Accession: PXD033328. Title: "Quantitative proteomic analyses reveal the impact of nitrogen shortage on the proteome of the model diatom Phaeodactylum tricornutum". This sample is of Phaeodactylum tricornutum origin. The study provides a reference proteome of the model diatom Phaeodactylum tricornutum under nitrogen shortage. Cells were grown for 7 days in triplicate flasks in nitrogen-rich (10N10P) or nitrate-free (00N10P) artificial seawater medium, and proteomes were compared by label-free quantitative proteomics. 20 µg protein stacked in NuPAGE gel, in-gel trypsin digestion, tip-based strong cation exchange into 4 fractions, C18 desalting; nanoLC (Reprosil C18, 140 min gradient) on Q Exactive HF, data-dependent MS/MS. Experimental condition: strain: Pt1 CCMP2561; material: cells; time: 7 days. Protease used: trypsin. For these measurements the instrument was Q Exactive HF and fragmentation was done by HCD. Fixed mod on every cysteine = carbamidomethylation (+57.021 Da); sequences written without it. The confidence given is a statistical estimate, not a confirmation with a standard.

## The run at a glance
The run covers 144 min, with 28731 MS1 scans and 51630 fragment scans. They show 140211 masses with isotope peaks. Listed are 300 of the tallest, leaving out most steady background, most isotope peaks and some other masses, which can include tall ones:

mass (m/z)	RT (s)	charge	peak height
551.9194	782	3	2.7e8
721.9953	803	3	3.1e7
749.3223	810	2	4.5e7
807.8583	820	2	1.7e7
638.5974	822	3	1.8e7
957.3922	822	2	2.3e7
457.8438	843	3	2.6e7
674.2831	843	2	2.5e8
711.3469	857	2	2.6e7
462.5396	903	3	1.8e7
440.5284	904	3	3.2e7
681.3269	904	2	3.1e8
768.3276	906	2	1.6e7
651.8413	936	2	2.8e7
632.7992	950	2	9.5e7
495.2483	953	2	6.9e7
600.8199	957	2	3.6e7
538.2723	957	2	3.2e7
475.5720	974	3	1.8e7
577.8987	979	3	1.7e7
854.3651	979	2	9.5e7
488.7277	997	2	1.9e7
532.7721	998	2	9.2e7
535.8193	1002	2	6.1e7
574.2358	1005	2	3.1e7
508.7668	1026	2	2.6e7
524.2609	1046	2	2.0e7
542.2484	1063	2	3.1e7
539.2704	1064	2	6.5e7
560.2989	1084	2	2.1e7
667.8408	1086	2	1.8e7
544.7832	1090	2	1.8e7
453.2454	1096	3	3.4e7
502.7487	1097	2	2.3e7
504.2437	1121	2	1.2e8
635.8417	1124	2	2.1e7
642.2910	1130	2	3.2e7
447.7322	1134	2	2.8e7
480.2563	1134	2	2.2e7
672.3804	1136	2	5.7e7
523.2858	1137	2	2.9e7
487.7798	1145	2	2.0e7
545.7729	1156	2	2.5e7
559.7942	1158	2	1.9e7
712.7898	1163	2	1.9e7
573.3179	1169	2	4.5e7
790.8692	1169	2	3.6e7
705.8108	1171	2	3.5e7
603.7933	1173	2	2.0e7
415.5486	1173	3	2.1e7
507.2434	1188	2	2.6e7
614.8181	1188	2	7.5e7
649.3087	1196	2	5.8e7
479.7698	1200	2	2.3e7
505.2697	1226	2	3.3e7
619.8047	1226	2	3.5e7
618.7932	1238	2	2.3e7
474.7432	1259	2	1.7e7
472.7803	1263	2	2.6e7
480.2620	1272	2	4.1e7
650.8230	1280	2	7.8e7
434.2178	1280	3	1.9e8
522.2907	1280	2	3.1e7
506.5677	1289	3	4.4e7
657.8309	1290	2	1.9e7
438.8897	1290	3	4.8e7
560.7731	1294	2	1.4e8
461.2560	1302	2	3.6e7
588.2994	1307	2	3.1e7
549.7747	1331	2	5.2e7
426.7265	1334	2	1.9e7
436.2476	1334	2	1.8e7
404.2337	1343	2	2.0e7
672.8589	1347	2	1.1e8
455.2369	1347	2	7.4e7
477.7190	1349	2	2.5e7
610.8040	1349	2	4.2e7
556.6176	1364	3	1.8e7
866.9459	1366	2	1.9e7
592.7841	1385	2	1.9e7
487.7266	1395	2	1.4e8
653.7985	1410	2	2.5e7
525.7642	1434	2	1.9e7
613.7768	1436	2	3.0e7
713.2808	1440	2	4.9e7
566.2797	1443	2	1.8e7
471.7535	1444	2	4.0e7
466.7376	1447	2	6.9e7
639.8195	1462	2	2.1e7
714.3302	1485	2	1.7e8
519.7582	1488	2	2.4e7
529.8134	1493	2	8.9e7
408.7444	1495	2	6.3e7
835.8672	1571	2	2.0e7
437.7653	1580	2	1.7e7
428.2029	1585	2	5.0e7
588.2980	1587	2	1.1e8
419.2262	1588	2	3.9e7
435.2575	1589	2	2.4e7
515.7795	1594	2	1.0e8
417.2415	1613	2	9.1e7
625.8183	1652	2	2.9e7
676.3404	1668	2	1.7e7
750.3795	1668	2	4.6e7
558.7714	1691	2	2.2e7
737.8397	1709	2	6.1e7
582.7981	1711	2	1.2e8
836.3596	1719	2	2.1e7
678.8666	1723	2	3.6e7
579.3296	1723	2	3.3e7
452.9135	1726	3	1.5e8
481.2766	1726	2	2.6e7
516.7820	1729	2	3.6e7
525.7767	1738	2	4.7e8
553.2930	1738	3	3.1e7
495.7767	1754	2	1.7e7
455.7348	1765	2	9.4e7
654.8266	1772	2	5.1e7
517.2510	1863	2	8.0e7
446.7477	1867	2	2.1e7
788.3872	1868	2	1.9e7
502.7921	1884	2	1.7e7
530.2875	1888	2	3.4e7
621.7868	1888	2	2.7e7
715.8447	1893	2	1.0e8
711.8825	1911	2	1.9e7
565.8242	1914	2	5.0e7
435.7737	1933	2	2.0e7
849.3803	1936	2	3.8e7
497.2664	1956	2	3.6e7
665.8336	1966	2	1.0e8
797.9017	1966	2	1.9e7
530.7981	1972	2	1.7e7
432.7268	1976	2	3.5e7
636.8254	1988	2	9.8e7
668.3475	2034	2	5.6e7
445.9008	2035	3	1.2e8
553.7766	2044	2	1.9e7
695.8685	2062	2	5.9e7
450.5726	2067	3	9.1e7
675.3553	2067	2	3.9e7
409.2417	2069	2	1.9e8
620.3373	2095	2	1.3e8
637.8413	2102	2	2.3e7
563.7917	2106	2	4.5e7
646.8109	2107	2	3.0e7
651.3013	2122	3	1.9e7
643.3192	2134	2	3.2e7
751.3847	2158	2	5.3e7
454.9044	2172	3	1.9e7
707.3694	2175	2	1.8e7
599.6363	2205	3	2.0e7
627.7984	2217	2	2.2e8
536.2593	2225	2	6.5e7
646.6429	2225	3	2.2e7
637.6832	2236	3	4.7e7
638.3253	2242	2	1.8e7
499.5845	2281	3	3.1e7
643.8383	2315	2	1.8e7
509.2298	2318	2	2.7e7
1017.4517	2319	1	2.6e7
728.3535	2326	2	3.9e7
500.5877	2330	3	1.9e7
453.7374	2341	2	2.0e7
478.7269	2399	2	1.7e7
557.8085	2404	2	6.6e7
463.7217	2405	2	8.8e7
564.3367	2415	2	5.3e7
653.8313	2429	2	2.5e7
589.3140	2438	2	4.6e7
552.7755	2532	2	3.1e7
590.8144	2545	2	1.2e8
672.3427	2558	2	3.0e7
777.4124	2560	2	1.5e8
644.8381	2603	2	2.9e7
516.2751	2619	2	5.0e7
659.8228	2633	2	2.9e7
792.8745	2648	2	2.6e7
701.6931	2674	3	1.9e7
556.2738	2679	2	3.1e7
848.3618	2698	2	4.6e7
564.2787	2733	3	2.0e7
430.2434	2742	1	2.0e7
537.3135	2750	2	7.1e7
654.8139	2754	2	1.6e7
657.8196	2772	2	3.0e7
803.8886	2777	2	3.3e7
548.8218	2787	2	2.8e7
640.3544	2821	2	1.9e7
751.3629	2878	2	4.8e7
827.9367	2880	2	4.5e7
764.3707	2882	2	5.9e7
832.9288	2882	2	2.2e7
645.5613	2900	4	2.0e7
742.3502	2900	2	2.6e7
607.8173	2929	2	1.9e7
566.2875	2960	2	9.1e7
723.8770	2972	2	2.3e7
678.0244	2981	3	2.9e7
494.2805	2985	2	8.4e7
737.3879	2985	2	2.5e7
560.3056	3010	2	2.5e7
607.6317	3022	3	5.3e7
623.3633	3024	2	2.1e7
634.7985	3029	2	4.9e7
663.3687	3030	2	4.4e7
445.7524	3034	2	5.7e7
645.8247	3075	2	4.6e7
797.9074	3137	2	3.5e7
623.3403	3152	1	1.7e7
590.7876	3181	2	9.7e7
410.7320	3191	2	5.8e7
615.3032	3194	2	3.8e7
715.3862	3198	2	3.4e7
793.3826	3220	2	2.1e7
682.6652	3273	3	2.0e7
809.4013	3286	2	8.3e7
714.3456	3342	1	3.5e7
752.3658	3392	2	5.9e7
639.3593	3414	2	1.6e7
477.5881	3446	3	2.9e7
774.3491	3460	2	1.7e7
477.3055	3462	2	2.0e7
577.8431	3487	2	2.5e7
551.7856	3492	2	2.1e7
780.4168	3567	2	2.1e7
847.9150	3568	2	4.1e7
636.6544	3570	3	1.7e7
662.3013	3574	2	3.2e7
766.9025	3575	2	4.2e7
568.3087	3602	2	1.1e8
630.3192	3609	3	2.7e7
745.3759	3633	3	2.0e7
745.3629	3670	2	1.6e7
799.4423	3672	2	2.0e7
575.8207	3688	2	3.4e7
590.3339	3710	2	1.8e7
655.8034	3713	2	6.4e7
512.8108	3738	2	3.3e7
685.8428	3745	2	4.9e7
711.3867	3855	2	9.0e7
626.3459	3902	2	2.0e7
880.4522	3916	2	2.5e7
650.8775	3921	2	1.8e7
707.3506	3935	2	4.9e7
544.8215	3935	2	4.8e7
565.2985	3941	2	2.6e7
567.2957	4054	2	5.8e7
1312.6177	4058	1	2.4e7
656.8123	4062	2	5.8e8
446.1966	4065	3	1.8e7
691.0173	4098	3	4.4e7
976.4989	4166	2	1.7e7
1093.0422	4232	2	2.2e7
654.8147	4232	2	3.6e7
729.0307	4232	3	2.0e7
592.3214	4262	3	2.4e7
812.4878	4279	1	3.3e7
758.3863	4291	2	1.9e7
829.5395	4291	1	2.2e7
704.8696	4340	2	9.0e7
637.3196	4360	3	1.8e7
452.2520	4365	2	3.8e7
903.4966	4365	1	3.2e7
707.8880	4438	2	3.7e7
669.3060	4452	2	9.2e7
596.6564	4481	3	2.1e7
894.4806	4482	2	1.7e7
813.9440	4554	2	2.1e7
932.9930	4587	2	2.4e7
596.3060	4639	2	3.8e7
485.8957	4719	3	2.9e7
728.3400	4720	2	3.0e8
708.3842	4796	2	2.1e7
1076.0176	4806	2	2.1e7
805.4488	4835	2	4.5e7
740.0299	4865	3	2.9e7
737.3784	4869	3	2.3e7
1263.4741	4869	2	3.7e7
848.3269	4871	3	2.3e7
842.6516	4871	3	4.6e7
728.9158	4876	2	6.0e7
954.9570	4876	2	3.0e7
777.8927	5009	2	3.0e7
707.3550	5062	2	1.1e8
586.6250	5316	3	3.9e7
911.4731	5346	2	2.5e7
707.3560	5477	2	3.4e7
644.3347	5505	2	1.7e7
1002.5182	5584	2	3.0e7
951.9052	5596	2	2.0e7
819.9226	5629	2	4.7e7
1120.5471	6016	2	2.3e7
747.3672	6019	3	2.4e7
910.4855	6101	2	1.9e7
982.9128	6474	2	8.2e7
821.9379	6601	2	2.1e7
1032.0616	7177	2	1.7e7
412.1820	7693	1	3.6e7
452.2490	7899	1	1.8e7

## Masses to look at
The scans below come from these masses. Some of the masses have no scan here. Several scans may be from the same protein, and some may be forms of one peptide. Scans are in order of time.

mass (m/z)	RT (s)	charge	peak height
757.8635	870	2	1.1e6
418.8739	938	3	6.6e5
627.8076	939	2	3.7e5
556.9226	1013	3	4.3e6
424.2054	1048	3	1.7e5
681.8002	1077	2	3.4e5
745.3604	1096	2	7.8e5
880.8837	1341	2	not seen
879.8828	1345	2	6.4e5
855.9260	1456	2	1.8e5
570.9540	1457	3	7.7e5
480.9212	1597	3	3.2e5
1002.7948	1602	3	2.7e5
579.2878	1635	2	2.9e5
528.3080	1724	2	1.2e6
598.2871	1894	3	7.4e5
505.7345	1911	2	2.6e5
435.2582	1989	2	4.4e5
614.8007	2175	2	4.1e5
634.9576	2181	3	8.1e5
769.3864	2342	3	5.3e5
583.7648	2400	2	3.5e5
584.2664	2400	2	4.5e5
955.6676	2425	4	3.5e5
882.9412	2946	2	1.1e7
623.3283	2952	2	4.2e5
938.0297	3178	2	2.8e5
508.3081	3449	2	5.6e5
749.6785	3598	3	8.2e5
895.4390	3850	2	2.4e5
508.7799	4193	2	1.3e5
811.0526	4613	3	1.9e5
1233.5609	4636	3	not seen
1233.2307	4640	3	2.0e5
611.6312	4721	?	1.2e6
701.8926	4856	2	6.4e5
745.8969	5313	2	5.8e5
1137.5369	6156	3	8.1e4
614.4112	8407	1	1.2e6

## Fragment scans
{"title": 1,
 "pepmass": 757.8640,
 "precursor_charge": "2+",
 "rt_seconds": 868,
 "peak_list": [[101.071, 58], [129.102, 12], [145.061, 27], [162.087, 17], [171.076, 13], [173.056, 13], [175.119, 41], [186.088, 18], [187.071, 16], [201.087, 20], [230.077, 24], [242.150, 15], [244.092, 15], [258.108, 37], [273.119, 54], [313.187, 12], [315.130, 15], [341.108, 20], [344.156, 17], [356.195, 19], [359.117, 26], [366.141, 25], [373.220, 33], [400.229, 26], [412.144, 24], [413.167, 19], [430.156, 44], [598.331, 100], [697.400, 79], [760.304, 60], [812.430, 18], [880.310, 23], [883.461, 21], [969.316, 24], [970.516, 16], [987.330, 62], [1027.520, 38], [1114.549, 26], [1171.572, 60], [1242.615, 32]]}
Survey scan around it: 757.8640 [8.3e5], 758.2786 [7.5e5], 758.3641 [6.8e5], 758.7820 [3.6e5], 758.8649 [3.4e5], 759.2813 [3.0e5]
Peak annotations: y1 = 175.119, y3 = 373.220, y5 = 598.331, y6 = 697.400, y7 = 812.430, y8 = 883.461, y10 = 1027.520, y11 = 1114.549, y12 = 1171.572, y13 = 1242.615, b2 = 145.061, b3 = 273.119, b4 = 344.156, y3-NH3 = 356.195, internal GQ = 186.088, internal AD = 187.071, Imm-Q = 101.071
Peptide matches: {"SGQAGSGSADVPQPTR": "99%"}
From: PH domain-containing protein (PHATRDRAFT_47001, B7G241)

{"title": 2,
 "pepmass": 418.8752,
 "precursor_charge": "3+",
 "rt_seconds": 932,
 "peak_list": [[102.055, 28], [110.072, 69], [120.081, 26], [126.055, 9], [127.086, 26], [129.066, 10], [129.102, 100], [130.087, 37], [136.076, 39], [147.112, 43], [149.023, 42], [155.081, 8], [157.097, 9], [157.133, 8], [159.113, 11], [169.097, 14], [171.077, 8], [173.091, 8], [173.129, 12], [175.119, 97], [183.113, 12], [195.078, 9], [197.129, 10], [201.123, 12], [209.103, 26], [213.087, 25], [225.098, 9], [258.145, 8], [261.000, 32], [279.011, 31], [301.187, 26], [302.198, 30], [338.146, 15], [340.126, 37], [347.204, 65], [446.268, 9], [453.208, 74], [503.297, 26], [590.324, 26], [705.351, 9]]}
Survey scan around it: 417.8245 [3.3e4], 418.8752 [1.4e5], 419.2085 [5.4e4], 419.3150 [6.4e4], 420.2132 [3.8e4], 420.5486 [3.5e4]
Peak annotations: y1 = 175.119, y3 = 347.204, y4 = 446.268, y5 = 503.297, y6 = 590.324, y7 = 705.351, b2 = 225.098, b3 = 340.126, b4 = 453.208, Imm-H = 110.072
Peptide matches: {"HSDLPDSGVATR": "99%"}
From: HSF-type DNA-binding domain-containing protein (PTTT1_LOCUS1966, A0A8J9WZE7)

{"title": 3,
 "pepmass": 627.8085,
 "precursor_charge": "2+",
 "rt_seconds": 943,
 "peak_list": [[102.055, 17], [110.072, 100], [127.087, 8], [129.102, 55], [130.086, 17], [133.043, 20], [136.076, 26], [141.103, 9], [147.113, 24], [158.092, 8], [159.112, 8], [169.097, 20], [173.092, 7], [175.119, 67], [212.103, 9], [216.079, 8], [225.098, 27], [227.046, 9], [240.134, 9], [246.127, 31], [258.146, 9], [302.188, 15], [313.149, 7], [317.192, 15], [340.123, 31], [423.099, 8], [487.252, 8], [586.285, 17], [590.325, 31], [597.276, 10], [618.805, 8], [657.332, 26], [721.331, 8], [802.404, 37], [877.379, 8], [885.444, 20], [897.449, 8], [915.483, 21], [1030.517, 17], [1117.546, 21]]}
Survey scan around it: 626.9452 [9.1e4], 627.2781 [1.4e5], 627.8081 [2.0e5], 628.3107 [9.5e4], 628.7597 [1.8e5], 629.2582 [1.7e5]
Same neutral mass as scan 2, at another charge and at about the same time. Recurring here: scan 2's b2, b3, y1 and y6.
Peak annotations: y1 = 175.119, y6 = 590.325, y8 = 802.404, y9 = 915.483, y10 = 1030.517, y11 = 1117.546, b2 = 225.098, b3 = 340.123, y1-NH3 = 158.092, p-H2O^2+ = 618.805, internal AT = 173.092, Imm-H = 110.072
Peptide matches: {"HSDLPDSGVATR": "99%"}
From: HSF-type DNA-binding domain-containing protein (PTTT1_LOCUS1966, A0A8J9WZE7)

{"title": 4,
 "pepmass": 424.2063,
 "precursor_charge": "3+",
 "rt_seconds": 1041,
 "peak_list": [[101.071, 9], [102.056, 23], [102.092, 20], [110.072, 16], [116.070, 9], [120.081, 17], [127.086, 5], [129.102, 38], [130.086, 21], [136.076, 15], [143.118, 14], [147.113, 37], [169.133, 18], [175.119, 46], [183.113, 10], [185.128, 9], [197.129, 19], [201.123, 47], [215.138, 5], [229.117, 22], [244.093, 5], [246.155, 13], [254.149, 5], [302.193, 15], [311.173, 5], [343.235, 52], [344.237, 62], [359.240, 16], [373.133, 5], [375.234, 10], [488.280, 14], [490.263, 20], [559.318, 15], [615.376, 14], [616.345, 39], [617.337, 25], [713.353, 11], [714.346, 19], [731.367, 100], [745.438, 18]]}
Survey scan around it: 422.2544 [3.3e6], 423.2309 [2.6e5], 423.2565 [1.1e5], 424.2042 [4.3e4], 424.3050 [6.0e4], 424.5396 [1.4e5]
Peak annotations: y1 = 175.119, y3 = 375.234, y4 = 490.263, Imm-E = 102.056, Imm-H = 110.072
Peptide matches: {"DGHTEAAVDLSR": "90%"}
From: 3,4-dihydroxy-2-butanone 4-phosphate synthase (PTTT1_LOCUS48772, A0A8J9T5W6)

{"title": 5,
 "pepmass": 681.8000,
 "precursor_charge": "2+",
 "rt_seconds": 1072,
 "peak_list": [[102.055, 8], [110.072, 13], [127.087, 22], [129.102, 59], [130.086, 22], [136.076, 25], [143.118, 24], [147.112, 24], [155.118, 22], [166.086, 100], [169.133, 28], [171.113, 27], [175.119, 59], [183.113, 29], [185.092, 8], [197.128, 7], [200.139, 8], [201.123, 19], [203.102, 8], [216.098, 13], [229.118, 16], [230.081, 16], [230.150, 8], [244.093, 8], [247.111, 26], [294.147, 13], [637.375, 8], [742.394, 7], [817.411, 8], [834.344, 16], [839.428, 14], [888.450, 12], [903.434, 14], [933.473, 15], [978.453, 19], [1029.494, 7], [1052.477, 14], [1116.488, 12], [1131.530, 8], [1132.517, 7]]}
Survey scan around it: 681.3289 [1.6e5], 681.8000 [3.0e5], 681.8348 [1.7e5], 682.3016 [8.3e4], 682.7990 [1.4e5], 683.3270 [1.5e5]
Peak annotations: y1 = 147.112, y2 = 294.147, y9 = 1116.488, b2 = 247.111, y1-H2O = 129.102, y1-NH3 = 130.086, y2-CH4SO = 230.150, b2-CH4SO = 183.113, Imm-Y = 136.076
Peptide matches: {"VM[+15.9949]YDTTDNIM[+15.9949]K": "90%"}
From: Uncharacterized protein (PHATRDRAFT_19901, B7FXQ3)

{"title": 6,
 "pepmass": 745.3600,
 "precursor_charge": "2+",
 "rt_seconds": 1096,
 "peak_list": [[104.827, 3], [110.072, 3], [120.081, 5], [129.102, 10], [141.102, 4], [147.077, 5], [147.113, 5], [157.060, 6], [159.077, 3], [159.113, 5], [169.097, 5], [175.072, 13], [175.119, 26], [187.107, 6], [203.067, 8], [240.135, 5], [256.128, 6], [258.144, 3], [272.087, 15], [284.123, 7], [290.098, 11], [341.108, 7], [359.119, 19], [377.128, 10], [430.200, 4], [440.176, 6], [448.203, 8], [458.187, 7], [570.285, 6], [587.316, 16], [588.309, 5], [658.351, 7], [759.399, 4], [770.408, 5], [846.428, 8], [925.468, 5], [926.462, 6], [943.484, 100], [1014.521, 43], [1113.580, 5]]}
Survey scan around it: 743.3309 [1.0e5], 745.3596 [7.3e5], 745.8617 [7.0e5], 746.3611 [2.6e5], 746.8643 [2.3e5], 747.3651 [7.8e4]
Peak annotations: y1 = 175.119, y5 = 587.316, y6 = 658.351, y7 = 759.399, y8 = 846.428, y9 = 943.484, y10 = 1014.521, y11 = 1113.580, b2 = 175.072, b3 = 290.098, b4 = 377.128, y5-NH3 = 570.285, y9-H2O = 925.468, y9-NH3 = 926.462, b2-H2O = 157.060, b3-H2O = 272.087, b4-H2O = 359.119, b5-H2O = 458.187, a2 = 147.077, internal AP-CO = 141.102, internal SV-CO = 159.113, internal AP = 169.097, internal SV = 187.107, internal SD = 203.067, internal SVA-H2O = 240.135, internal APS = 256.128, internal SVA = 258.144
Peptide matches: {"SSDSVAPSTAPTVDR": "99%"}
From: Uncharacterized protein (PTTT1_LOCUS52624, A0A8J9TZJ7)

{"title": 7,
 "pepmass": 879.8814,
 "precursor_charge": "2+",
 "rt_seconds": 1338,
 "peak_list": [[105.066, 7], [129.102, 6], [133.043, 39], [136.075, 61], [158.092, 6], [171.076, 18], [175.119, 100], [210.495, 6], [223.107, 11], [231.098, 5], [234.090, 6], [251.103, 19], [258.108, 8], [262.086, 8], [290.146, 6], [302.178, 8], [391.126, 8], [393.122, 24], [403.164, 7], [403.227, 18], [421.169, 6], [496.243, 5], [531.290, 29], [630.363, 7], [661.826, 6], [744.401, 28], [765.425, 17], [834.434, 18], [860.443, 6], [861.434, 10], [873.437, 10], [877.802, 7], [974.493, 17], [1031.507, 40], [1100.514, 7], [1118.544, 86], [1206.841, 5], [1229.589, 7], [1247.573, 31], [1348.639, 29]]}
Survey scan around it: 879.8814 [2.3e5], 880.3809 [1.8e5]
Peak annotations: y1 = 175.119, y2 = 290.146, y3 = 403.227, y4 = 531.290, y5 = 630.363, y6 = 744.401, y7 = 873.437, y8 = 974.493, y9 = 1031.507, y10 = 1118.544, y11 = 1247.573, y12 = 1348.639, b2 = 251.103, y1-NH3 = 158.092, y11-H2O = 1229.589, b3-H2O = 393.122, a2 = 223.107, internal TE = 231.098, internal CT-CO = 234.090, internal CT = 262.086, internal CTE = 391.126, Imm-C(cam) = 133.043, Imm-Y = 136.075
Peptide matches: {"YSCTESGTENVQLDR": "99%"}
From: PH domain-containing protein (PHATRDRAFT_47001, B7G241)

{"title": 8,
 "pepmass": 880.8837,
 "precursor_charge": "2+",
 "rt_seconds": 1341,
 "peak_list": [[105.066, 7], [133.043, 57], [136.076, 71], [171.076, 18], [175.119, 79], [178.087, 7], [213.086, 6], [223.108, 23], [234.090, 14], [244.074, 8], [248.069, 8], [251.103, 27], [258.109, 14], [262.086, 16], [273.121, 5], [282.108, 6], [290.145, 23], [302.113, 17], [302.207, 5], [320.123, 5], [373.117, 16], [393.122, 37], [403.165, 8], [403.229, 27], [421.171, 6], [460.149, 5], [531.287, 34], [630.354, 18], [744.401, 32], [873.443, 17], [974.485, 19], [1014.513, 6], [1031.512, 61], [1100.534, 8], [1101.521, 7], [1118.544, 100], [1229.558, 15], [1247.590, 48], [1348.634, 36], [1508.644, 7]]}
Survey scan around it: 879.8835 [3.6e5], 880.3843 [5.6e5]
Peak annotations: y1 = 175.119, y2 = 290.145, y3 = 403.229, y4 = 531.287, y5 = 630.354, y6 = 744.401, y7 = 873.443, y8 = 974.485, y9 = 1031.512, y10 = 1118.544, y11 = 1247.590, y12 = 1348.634, b2 = 251.103, y2-NH3 = 273.121, y10-H2O = 1100.534, y10-NH3 = 1101.521, b3-H2O = 393.122, a2 = 223.108, internal CT-CO = 234.090, internal CT-H2O = 244.074, internal SC = 248.069, internal CT = 262.086, Imm-C(cam) = 133.043, Imm-Y = 136.076
Peptide matches: {"YSCTESGTENVQLDR as its M+2 isotope": "99%"}
From: PH domain-containing protein (PHATRDRAFT_47001, B7G241)

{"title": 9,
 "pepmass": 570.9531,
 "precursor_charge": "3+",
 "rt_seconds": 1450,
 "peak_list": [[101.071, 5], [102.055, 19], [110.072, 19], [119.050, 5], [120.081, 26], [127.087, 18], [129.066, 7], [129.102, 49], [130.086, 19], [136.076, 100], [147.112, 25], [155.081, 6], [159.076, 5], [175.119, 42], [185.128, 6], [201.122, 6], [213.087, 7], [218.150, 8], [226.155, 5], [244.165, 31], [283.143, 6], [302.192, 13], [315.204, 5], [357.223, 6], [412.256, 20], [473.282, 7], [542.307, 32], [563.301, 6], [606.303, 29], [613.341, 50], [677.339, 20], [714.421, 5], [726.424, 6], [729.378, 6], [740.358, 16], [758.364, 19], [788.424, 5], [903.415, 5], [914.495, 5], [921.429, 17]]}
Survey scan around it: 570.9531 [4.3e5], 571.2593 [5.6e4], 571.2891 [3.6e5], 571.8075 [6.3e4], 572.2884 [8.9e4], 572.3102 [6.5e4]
Peak annotations: y1 = 175.119, y5 = 606.303, y6 = 677.339, b7 = 758.364, b8 = 921.429, y3-CH4SO = 357.223, y5-CH4SO = 542.307, y6-CH4SO = 613.341, y7-CH4SO = 726.424, b7-H2O = 740.358, b8-H2O = 903.415, Imm-Q = 101.071, Imm-E = 102.055, Imm-Y = 136.076
Peptide matches: {"KVEQEGSYLAGQVM[+15.9949]R": "90%"}
From: MICOS complex subunit (PTTT1_LOCUS42908, A0A8J9X704)

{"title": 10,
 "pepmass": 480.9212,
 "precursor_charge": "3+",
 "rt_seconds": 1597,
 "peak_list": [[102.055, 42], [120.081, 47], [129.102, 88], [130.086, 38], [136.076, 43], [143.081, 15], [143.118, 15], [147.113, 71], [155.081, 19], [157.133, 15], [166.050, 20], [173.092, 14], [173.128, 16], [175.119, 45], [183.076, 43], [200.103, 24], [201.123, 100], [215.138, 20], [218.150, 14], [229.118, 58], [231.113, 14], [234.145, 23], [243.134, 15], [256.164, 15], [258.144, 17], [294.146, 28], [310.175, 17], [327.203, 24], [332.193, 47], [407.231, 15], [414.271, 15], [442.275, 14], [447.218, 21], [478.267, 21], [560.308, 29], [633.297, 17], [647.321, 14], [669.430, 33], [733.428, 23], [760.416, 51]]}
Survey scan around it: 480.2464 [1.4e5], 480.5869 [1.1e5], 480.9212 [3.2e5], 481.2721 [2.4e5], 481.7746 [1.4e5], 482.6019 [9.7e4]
Peak annotations: nothing assigned
Peptide matches: unassigned

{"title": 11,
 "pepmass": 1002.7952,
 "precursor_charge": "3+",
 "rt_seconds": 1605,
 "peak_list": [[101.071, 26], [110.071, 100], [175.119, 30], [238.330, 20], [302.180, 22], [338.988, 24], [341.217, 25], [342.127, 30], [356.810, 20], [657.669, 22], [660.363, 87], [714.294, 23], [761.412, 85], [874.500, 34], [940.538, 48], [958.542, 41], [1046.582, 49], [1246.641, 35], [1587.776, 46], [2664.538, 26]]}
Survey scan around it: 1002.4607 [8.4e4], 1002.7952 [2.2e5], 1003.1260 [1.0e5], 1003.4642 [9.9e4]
Peak annotations: nothing assigned
Peptide matches: not identified

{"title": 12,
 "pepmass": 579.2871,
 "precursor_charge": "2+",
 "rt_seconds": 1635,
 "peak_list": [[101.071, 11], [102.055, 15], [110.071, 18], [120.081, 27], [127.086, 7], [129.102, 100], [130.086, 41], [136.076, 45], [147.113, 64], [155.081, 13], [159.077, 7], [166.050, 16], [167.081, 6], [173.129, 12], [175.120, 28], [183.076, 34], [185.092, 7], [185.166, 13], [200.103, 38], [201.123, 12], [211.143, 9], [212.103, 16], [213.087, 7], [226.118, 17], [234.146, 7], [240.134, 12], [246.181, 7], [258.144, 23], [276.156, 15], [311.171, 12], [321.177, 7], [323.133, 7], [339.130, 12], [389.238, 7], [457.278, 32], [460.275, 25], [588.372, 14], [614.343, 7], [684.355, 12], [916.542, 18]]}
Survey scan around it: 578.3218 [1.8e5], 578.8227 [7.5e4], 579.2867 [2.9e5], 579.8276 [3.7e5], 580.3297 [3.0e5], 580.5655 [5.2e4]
Peak annotations: y1 = 147.113, y2 = 234.146, y3 = 321.177, y6 = 684.355, y1-H2O = 129.102, y1-NH3 = 130.086, Imm-Y = 136.076
Peptide matches: {"DGTTVYSLSSK": "90%"}
From: Uncharacterized protein (PHATRDRAFT_19901, B7FXQ3)

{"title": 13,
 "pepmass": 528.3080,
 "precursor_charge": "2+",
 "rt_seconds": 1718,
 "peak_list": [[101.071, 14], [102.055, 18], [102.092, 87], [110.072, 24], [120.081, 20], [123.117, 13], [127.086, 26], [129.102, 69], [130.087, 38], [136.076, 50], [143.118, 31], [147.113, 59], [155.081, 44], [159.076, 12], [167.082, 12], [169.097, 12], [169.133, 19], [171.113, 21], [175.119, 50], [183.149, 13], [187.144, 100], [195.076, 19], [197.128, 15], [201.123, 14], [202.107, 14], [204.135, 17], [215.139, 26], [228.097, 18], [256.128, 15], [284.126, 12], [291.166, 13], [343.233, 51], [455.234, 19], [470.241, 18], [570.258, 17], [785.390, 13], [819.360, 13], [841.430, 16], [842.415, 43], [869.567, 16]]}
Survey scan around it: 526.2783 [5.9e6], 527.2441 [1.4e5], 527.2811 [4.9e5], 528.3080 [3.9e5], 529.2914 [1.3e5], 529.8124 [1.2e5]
Peak annotations: y1 = 147.113, y3 = 343.233, b2 = 215.139, y1-H2O = 129.102, y1-NH3 = 130.087, b2-H2O = 197.128, a2 = 187.144, Imm-Q = 101.071, Imm-E = 102.055
Peptide matches: {"TLAEQGIPVK": "90%"}
From: Carboxy-lyase (PHATRDRAFT_56476, B7G2T9)

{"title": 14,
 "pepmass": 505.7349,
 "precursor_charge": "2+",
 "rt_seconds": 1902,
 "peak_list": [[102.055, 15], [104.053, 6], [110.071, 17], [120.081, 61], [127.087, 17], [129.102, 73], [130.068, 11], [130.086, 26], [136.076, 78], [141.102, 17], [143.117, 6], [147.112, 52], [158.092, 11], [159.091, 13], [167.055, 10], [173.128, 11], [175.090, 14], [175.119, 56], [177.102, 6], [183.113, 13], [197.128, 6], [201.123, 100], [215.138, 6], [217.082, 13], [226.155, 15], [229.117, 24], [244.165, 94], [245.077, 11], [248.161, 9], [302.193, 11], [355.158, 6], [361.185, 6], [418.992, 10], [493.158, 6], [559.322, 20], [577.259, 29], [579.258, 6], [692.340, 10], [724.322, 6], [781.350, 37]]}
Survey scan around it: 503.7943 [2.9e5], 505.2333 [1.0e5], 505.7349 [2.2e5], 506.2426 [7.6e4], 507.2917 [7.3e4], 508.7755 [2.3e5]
Peak annotations: y1 = 175.119, y3 = 361.185, y5 = 577.259, y6 = 724.322, y7 = 781.350, b2 = 229.117, y1-NH3 = 158.092, a2 = 201.123, Imm-E = 102.055, Imm-F = 120.081
Peptide matches: {"DLGFSEADR as its M+1 isotope": "99%"}
From: Uncharacterized protein (PHATRDRAFT_19901, B7FXQ3)

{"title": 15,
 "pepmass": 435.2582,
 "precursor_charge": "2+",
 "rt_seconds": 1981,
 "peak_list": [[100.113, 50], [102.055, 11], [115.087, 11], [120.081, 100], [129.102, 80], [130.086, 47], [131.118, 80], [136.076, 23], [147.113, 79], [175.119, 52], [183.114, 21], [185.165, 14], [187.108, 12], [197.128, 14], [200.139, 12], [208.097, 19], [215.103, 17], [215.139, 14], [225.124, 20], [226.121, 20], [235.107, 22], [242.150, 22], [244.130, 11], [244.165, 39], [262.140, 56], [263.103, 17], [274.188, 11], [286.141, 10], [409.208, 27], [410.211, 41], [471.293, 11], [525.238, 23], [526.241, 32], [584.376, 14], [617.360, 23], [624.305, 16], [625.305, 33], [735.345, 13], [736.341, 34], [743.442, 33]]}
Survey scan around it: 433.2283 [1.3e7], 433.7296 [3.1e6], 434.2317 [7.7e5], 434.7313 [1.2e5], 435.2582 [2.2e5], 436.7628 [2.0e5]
Peak annotations: y1 = 147.113, y2 = 244.165, y5 = 471.293, y6 = 584.376, b3 = 286.141, y1-H2O = 129.102, y1-NH3 = 130.086
Peptide matches: {"DGILVGAPK": "95%"}
From: Uncharacterized protein (PHATRDRAFT_19901, B7FXQ3)

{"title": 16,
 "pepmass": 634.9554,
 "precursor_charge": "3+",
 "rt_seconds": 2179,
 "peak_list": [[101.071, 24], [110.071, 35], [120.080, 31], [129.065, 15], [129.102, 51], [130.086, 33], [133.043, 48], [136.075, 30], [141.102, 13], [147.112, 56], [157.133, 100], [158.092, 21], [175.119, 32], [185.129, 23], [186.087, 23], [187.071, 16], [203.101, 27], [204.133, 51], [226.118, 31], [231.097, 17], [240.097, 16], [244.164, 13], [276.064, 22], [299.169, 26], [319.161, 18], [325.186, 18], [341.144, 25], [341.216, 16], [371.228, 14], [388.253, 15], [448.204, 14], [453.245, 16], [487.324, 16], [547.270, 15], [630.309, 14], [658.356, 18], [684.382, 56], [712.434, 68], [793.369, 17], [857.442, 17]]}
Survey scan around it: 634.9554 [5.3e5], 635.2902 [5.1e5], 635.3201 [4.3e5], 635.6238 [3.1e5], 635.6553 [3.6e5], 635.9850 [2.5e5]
Peak annotations: y1 = 147.112, y2 = 204.133, y3 = 319.161, y4 = 448.204, y5 = 547.270, y7 = 793.369, b2 = 185.129, y1-H2O = 129.102, y1-NH3 = 130.086, y6-CH4SO = 630.309, a2 = 157.133, Imm-H = 110.071, Imm-C(cam) = 133.043
Peptide matches: {"ALCDEGEVHVVM[+15.9949]VEDGK": "90%"}
From: 40S ribosomal protein S12 (PTTT1_LOCUS1961, A0A8J9SUL4)

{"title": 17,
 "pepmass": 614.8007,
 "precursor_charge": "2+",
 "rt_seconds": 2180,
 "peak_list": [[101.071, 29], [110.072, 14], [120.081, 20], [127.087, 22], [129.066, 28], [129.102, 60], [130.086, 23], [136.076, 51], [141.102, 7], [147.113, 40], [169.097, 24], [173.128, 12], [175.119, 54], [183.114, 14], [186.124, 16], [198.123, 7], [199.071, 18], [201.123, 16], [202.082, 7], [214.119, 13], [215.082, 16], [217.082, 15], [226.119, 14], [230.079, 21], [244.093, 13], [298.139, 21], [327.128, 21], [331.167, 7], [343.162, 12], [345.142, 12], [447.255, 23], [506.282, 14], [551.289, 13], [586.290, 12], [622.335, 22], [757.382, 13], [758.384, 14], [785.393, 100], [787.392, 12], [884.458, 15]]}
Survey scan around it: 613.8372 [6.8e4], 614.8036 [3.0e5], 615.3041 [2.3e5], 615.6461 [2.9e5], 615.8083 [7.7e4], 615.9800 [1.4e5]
Peak annotations: y1 = 175.119, y4 = 551.289, y5 = 622.335, y6 = 785.393, y7 = 884.458, y10^2+ = 586.290, b2 = 129.066, b3 = 244.093, b4 = 345.142, b4-H2O = 327.128, a2 = 101.071, internal TV-CO = 173.128, internal TV-H2O = 183.114, internal DT-H2O = 199.071, internal TV = 201.123, internal DT = 217.082, Imm-F = 120.081, Imm-Y = 136.076
Peptide matches: {"GADTVYAFQTR": "99%"}
From: Uncharacterized protein (PHATRDRAFT_19901, B7FXQ3)

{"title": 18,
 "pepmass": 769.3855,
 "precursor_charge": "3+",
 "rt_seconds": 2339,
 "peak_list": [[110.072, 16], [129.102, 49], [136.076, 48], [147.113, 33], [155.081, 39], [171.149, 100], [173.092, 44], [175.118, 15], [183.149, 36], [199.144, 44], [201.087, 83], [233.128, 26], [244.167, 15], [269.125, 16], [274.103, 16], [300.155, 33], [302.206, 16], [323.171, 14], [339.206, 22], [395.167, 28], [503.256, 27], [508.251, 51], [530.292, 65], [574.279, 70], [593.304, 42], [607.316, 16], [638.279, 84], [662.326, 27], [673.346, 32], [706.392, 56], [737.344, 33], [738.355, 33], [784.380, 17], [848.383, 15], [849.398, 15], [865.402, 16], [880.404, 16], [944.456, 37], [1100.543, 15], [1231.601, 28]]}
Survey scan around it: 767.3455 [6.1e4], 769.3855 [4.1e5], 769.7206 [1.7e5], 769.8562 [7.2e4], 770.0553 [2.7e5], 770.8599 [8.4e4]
Peak annotations: y1 = 147.113, y6 = 638.279, y7 = 737.344, y8 = 865.402, b2 = 199.144, b6 = 593.304, b7 = 706.392, b12 = 1231.601, y1-H2O = 129.102, y6-CH4SO = 574.279, y7-CH4SO = 673.346, y8-NH3 = 848.383, a2 = 171.149, internal AGEH = 395.167, Imm-H = 110.072
Peptide matches: {"VVAGEHLPNEQGPLQVGGEM[+15.9949]TK": "90%"}
From: Carboxy-lyase (PHATRDRAFT_56476, B7G2T9)

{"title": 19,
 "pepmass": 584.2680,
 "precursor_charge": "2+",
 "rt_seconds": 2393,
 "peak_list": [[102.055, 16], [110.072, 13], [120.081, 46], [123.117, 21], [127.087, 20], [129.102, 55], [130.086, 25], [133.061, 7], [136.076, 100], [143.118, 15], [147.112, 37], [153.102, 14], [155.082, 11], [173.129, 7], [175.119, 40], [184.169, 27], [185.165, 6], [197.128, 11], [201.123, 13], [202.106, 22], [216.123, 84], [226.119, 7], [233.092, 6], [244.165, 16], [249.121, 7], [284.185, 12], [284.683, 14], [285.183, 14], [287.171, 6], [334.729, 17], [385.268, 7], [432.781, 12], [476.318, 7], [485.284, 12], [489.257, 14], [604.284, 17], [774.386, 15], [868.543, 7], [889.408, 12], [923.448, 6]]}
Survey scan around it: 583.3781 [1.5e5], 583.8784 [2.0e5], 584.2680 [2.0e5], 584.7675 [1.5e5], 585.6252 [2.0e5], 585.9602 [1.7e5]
Peak annotations: y1 = 175.119, y3 = 489.257, y4 = 604.284, y6 = 774.386, y7 = 889.408, Imm-Y = 136.076
Peptide matches: {"YNDGLDQWR as its M+1 isotope": "98%"}
From: Uncharacterized protein (PHATRDRAFT_19901, B7FXQ3)

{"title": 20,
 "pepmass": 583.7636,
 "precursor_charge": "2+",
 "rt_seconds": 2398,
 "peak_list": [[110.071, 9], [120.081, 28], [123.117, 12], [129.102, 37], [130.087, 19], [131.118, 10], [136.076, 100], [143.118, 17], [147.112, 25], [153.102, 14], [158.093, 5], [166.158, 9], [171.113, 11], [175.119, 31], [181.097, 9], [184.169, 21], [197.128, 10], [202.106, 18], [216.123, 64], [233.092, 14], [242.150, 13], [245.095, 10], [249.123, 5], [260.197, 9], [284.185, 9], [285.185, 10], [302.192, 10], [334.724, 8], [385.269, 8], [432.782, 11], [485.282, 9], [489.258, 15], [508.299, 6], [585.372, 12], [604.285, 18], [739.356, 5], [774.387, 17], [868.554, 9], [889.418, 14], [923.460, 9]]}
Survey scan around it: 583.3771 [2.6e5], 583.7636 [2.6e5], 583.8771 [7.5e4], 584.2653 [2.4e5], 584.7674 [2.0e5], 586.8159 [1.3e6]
Peak annotations: y1 = 175.119, y3 = 489.258, y4 = 604.285, y6 = 774.387, y7 = 889.418, y1-NH3 = 158.093, Imm-Y = 136.076
Peptide matches: {"YNDGLDQWR": "90%"}
From: Uncharacterized protein (PHATRDRAFT_19901, B7FXQ3)

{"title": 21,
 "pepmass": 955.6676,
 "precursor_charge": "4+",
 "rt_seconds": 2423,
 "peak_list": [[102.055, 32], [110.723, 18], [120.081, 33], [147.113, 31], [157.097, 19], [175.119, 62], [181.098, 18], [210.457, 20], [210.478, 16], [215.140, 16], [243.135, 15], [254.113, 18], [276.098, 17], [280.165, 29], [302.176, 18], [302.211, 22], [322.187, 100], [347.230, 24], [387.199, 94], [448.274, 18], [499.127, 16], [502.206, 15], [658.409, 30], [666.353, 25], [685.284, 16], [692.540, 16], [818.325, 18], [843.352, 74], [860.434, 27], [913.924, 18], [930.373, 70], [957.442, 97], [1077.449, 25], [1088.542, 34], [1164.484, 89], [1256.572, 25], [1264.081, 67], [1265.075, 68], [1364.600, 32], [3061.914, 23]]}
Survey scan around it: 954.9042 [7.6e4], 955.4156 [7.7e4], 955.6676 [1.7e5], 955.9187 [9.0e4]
Peak annotations: y1 = 175.119, y6 = 666.353, y8 = 860.434, y10 = 1088.542, y23^2+ = 1264.081, y29^3+ = 1077.449, b7 = 818.325, b6-H2O = 685.284, a1 = 102.055, Imm-F = 120.081
Peptide matches: {"EPVFDDDENTEPSSTNNTTDQQHQEVGHGSSFIR as its M+2 isotope": "55%"}
From: a variant or close relative of PH domain-containing protein (PHATRDRAFT_47001, B7G241), if the peptide is right

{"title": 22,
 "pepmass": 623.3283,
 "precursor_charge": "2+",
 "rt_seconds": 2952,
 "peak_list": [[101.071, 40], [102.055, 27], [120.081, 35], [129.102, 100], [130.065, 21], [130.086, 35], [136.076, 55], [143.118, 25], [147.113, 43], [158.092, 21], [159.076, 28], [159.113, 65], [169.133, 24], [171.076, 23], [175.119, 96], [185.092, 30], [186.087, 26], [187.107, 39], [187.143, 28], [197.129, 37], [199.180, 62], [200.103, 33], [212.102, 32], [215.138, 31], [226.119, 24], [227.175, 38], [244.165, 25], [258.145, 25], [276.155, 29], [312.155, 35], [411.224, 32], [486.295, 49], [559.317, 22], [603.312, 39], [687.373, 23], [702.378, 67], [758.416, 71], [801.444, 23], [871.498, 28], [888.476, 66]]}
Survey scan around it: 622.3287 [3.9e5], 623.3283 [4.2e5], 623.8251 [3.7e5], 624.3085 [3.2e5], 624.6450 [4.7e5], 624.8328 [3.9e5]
Peak annotations: y1 = 175.119, y5 = 603.312, y6 = 702.378, y7 = 801.444, y8 = 888.476, b2 = 159.076, y1-NH3 = 158.092, b3-H2O = 212.102, Imm-Q = 101.071, Imm-E = 102.055
Peptide matches: {"ASAQSVVAELDR": "99%"}
From: Carboxy-lyase (PHATRDRAFT_56476, B7G2T9)

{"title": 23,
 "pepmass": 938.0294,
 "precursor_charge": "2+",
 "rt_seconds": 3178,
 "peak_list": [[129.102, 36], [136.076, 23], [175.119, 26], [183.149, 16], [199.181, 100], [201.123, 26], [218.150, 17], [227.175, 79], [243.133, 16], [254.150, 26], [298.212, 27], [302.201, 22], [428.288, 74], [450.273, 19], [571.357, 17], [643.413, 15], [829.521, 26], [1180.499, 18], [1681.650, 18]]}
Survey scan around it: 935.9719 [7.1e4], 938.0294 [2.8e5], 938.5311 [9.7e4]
Peak annotations: y2 = 218.150, y4 = 428.288, y6 = 643.413, y8 = 829.521, b2 = 227.175, b3 = 298.212, y1-H2O = 129.102, y2-NH3 = 201.123, a2 = 199.181, internal LE = 243.133
Peptide matches: {"LLASLETTTDSVSKPLAK as its M+1 isotope": "90%"}
From: MICOS complex subunit (PTTT1_LOCUS42908, A0A8J9X704)

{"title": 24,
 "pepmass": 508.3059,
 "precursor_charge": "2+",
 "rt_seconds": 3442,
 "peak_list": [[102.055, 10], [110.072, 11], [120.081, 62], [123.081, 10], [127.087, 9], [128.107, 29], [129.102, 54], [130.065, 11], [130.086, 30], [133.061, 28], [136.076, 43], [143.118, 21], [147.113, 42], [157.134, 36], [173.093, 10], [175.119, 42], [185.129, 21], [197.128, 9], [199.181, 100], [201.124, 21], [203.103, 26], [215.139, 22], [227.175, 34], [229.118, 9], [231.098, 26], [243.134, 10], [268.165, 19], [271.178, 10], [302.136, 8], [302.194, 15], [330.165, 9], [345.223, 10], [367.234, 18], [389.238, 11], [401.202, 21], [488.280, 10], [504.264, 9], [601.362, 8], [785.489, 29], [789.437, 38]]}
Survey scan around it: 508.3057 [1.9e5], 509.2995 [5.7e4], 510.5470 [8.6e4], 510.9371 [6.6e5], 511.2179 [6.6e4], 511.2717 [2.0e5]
Peak annotations: y1 = 147.113, y3 = 389.238, y4 = 504.264, y7 = 789.437, b2 = 227.175, y1-H2O = 129.102, y1-NH3 = 130.086, a2 = 199.181, internal TLD = 330.165, internal ATLD = 401.202, Imm-E = 102.055
Peptide matches: {"LLATLDLEK": "99%"}
From: PH domain-containing protein (PHATRDRAFT_47001, B7G241)

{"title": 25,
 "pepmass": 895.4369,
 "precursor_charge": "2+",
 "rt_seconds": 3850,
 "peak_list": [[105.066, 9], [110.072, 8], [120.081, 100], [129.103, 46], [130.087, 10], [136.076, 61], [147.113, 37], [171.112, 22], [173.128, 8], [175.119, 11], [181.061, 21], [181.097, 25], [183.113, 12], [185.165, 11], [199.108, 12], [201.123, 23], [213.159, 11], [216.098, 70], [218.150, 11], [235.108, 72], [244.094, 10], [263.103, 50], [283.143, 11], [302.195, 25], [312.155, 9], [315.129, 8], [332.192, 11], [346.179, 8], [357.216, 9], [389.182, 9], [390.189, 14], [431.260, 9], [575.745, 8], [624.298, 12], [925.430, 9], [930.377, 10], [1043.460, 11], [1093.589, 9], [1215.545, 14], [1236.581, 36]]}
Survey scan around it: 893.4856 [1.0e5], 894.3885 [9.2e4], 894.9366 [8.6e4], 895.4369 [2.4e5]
Peak annotations: y1 = 147.113, y8 = 930.377, y9 = 1043.460, b2 = 213.159, b4 = 357.216, y1-H2O = 129.103, y1-NH3 = 130.087, a2 = 185.165, Imm-H = 110.072, Imm-F = 120.081
Peptide matches: {"VLGSFELIDEGETDHK as its M+1 isotope": "60%"}
From: Uncharacterized protein (PHATRDRAFT_19901, B7FXQ3), if the peptide is right

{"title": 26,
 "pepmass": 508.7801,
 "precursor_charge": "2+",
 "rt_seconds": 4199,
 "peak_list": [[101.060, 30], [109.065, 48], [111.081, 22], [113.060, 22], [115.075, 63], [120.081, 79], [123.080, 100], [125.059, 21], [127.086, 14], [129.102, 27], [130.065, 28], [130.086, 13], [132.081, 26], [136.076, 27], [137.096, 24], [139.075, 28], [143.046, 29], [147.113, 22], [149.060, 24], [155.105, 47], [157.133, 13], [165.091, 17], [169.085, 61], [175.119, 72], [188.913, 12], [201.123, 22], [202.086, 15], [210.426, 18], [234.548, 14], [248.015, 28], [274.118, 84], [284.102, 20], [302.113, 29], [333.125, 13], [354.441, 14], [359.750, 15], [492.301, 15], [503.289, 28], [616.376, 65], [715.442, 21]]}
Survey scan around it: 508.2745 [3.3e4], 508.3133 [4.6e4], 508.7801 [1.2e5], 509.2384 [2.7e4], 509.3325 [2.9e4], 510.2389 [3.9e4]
Peak annotations: y1 = 175.119, y4 = 503.289, y5 = 616.376, y6 = 715.442, b2 = 302.113, b2-H2O = 284.102, a2 = 274.118
Peptide matches: {"DWVITLNR": "95%"}
From: PH domain-containing protein (PHATRDRAFT_47001, B7G241)

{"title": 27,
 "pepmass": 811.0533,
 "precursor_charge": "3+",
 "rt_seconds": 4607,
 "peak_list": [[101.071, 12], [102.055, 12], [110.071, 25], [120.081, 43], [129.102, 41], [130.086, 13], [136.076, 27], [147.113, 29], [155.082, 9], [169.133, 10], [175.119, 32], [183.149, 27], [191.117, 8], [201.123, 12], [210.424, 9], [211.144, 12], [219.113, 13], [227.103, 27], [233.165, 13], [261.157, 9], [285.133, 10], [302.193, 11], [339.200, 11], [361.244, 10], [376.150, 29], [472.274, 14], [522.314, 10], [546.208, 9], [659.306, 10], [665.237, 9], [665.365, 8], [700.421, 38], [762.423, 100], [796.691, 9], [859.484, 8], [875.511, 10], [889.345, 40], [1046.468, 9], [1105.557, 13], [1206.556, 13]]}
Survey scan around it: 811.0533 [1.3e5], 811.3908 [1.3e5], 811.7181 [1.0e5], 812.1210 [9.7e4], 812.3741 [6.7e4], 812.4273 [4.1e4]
Peak annotations: y1 = 147.113, y3 = 361.244, y5^2+ = 302.193, y6 = 700.421, b2 = 285.133, b4 = 546.208, b5 = 659.306, b7 = 889.345, y1-H2O = 129.102, y1-NH3 = 130.086, internal PLQ = 339.200, internal DPY = 376.150, Imm-Q = 101.071, Imm-E = 102.055, Imm-H = 110.071, Imm-F = 120.081, Imm-Y = 136.076
Peptide matches: {"HFTCIDDPYDEPLQPEITLK": "90%"}
From: Uncharacterized protein (PHATRDRAFT_19901, B7FXQ3)

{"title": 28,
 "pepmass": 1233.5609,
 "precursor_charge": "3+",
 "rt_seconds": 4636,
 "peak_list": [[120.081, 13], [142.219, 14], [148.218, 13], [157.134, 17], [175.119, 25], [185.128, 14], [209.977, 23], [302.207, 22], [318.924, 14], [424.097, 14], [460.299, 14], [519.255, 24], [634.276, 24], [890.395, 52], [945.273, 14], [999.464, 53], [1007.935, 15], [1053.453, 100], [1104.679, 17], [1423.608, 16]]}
Peak annotations: y1 = 175.119, y4 = 519.255, y5 = 634.276, y8 = 890.395, y9 = 1053.453, b2 = 185.128, b19^2+ = 1007.935, y17-NH3^2+ = 999.464, a2 = 157.134, Imm-F = 120.081
Peptide matches: {"ALAEEEANEKPQGDEAM[+15.9949]NALFQQIYANADENTR as its M+2 isotope": "50%"}
From: Uncharacterized protein (PTTT1_LOCUS52624, A0A8J9TZJ7), if the peptide is right

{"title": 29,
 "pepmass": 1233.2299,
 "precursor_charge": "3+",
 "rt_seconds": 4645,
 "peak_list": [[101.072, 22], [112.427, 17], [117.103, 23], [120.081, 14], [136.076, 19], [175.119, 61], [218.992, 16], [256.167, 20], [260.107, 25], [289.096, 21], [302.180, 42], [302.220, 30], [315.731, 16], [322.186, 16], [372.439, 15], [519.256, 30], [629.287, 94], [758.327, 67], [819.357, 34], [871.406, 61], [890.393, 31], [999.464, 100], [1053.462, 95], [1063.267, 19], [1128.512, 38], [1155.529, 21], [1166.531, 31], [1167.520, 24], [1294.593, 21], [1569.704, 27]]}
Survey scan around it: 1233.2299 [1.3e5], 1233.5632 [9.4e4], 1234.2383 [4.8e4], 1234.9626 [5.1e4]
Peak annotations: y1 = 175.119, y4 = 519.256, y7 = 819.357, y8 = 890.393, y9 = 1053.462, y10 = 1166.531, y11 = 1294.593, y13 = 1569.704, b3 = 256.167, y17-NH3^2+ = 999.464, Imm-Q = 101.072, Imm-F = 120.081, Imm-Y = 136.076
Peptide matches: {"ALAEEEANEKPQGDEAM[+15.9949]NALFQQIYANADENTR as its M+1 isotope": "80%"}
From: Uncharacterized protein (PTTT1_LOCUS52624, A0A8J9TZJ7), if the peptide is right

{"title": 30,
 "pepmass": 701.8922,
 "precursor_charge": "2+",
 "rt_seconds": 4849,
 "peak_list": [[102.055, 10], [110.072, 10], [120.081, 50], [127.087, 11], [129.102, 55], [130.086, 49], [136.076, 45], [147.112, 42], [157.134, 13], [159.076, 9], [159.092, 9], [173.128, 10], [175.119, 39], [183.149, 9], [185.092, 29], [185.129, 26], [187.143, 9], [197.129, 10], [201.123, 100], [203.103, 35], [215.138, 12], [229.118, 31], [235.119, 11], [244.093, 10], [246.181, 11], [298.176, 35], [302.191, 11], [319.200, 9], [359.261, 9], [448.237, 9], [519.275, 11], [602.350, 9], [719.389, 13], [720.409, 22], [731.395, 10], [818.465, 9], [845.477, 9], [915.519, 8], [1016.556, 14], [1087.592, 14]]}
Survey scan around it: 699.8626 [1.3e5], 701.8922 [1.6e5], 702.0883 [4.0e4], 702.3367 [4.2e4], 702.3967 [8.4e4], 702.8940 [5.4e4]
Peak annotations: y1 = 147.112, y2 = 246.181, y3 = 359.261, y5 = 602.350, y6 = 731.395, y8 = 915.519, y9 = 1016.556, y10 = 1087.592, b2 = 203.103, y1-H2O = 129.102, y1-NH3 = 130.086, b2-H2O = 185.092, b3-H2O = 298.176, Imm-E = 102.055
Peptide matches: {"TTIATALEDQLVK": "99%"}
From: Uncharacterized protein (PHATRDRAFT_19901, B7FXQ3)

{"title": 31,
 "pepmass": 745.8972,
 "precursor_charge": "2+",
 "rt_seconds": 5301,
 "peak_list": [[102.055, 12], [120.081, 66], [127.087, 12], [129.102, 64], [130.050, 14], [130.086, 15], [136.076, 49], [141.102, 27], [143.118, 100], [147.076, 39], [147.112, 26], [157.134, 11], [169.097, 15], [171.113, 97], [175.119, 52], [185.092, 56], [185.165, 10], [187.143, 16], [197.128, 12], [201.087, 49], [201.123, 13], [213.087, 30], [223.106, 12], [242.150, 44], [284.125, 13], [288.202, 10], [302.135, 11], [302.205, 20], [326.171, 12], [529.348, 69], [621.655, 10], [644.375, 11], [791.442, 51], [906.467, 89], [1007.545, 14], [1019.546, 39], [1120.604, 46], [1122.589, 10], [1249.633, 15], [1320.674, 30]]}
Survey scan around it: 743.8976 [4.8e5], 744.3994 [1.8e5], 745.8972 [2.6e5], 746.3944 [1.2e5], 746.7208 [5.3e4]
Peak annotations: y1 = 175.119, y2 = 288.202, y4 = 529.348, y5 = 644.375, y6 = 791.442, y7 = 906.467, y8 = 1019.546, y9 = 1120.604, y10 = 1249.633, y11 = 1320.674, b2 = 171.113, b3 = 242.150, a2 = 143.118, internal AE = 201.087, internal AET-H2O = 284.125, internal AET = 302.135, Imm-E = 102.055, Imm-F = 120.081
Peptide matches: {"AVAETIDFDQLIR": "99%"}
From: PH domain-containing protein (PHATRDRAFT_47001, B7G241)

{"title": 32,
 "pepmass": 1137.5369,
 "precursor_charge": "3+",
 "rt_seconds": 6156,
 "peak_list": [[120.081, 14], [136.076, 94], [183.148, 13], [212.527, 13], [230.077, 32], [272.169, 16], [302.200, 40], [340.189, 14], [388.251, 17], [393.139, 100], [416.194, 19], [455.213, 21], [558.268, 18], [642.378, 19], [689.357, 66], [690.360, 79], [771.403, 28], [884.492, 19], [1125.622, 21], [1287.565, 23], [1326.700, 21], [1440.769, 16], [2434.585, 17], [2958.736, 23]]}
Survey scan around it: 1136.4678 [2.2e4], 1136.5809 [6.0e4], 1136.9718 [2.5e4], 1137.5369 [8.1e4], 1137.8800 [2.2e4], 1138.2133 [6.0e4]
Peak annotations: y3 = 388.251, y6 = 771.403, y7 = 884.492, y10 = 1125.622, b12 = 1287.565, internal EDPL = 455.213, Imm-Y = 136.076
Peptide matches: {"LSVANKDEDAEDPLEDEEGLDGALIYGYLQK as its M+1 isotope": "55%"}
From: PH domain-containing protein (PHATRDRAFT_47001, B7G241), if the peptide is right

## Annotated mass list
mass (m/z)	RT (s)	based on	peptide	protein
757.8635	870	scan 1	SGQAGSGSADVPQPTR	PH domain-containing protein (B7G241)
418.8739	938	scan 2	HSDLPDSGVATR	HSF-type DNA-binding domain-containing protein (A0A8J9WZE7)
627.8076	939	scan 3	HSDLPDSGVATR	HSF-type DNA-binding domain-containing protein (A0A8J9WZE7)
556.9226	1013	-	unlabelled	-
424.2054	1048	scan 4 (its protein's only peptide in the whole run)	DGHTEAAVDLSR	3,4-dihydroxy-2-butanone 4-phosphate synthase (A0A8J9T5W6) (rests on one peptide)
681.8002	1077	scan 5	VM[+15.9949]YDTTDNIM[+15.9949]K	Uncharacterized protein (B7FXQ3)
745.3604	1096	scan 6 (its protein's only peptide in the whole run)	SSDSVAPSTAPTVDR	Uncharacterized protein (A0A8J9TZJ7) (rests on one peptide)
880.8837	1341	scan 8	YSCTESGTENVQLDR as its M+2 isotope	PH domain-containing protein (B7G241)
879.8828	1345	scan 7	YSCTESGTENVQLDR	PH domain-containing protein (B7G241)
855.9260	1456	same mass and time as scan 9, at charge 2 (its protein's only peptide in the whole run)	KVEQEGSYLAGQVM[+15.9949]R	MICOS complex subunit (A0A8J9X704) (rests on one peptide)
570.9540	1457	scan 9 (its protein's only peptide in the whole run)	KVEQEGSYLAGQVM[+15.9949]R	MICOS complex subunit (A0A8J9X704) (rests on one peptide)
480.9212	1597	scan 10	unlabelled	-
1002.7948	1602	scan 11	unlabelled	-
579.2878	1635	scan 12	DGTTVYSLSSK	Uncharacterized protein (B7FXQ3)
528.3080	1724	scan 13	TLAEQGIPVK	Carboxy-lyase (B7G2T9)
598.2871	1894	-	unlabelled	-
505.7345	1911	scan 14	DLGFSEADR as its M+1 isotope	Uncharacterized protein (B7FXQ3)
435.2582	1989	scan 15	DGILVGAPK	Uncharacterized protein (B7FXQ3)
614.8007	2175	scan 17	GADTVYAFQTR	Uncharacterized protein (B7FXQ3)
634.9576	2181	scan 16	ALCDEGEVHVVM[+15.9949]VEDGK	40S ribosomal protein S12 (A0A8J9SUL4)
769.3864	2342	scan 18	VVAGEHLPNEQGPLQVGGEM[+15.9949]TK	Carboxy-lyase (B7G2T9)
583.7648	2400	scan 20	YNDGLDQWR	Uncharacterized protein (B7FXQ3)
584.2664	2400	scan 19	YNDGLDQWR as its M+1 isotope	Uncharacterized protein (B7FXQ3)
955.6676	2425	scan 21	EPVFDDDENTEPSSTNNTTDQQHQEVGHGSSFIR as its M+2 isotope (uncertain)	a variant or close relative of PH domain-containing protein (B7G241), if the peptide is right
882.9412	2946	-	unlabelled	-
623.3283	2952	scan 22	ASAQSVVAELDR	Carboxy-lyase (B7G2T9)
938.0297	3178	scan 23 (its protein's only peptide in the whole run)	LLASLETTTDSVSKPLAK as its M+1 isotope	MICOS complex subunit (A0A8J9X704) (rests on one peptide)
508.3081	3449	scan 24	LLATLDLEK	PH domain-containing protein (B7G241)
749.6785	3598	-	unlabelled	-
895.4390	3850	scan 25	VLGSFELIDEGETDHK as its M+1 isotope (uncertain)	Uncharacterized protein (B7FXQ3), if the peptide is right
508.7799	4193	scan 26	DWVITLNR	PH domain-containing protein (B7G241)
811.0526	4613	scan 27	HFTCIDDPYDEPLQPEITLK	Uncharacterized protein (B7FXQ3)
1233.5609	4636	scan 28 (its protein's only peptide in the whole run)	ALAEEEANEKPQGDEAM[+15.9949]NALFQQIYANADENTR as its M+2 isotope (only a guess)	Uncharacterized protein (A0A8J9TZJ7), if the peptide is right (rests on one peptide)
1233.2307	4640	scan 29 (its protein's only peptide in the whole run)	ALAEEEANEKPQGDEAM[+15.9949]NALFQQIYANADENTR as its M+1 isotope (uncertain)	Uncharacterized protein (A0A8J9TZJ7), if the peptide is right (rests on one peptide)
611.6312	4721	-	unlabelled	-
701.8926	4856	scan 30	TTIATALEDQLVK	Uncharacterized protein (B7FXQ3)
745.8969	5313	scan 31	AVAETIDFDQLIR	PH domain-containing protein (B7G241)
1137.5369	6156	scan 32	LSVANKDEDAEDPLEDEEGLDGALIYGYLQK as its M+1 isotope (uncertain)	PH domain-containing protein (B7G241), if the peptide is right
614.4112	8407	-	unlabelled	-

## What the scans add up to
- Scans 1, 7, 8, 24, 26 and 31: 5 peptides of PH domain-containing protein (PHATRDRAFT_47001, B7G241). These scans cover residues 281-289, 326-333, 380-392, 445-459 and 503-518 of its 534 residues. Scans 21 and 32 may belong here too.
- Scans 5, 12, 14, 15, 17, 19, 20, 27 and 30: 8 peptides of Uncharacterized protein (PHATRDRAFT_19901, B7FXQ3). These scans cover residues 10-22, 43-51, 129-148, 168-176, 374-382, 396-406, 558-568 and 876-886 of its 900 residues. Scan 25 may belong here too.
- Scans 9 and 23: 2 peptides of MICOS complex subunit (PTTT1_LOCUS42908, A0A8J9X704). These scans cover residues 34-51 and 55-69 of its 135 residues.
- Scans 13, 18 and 22: 3 peptides of Carboxy-lyase (PHATRDRAFT_56476, B7G2T9). These scans cover residues 387-408, 605-616 and 698-707 of its 818 residues.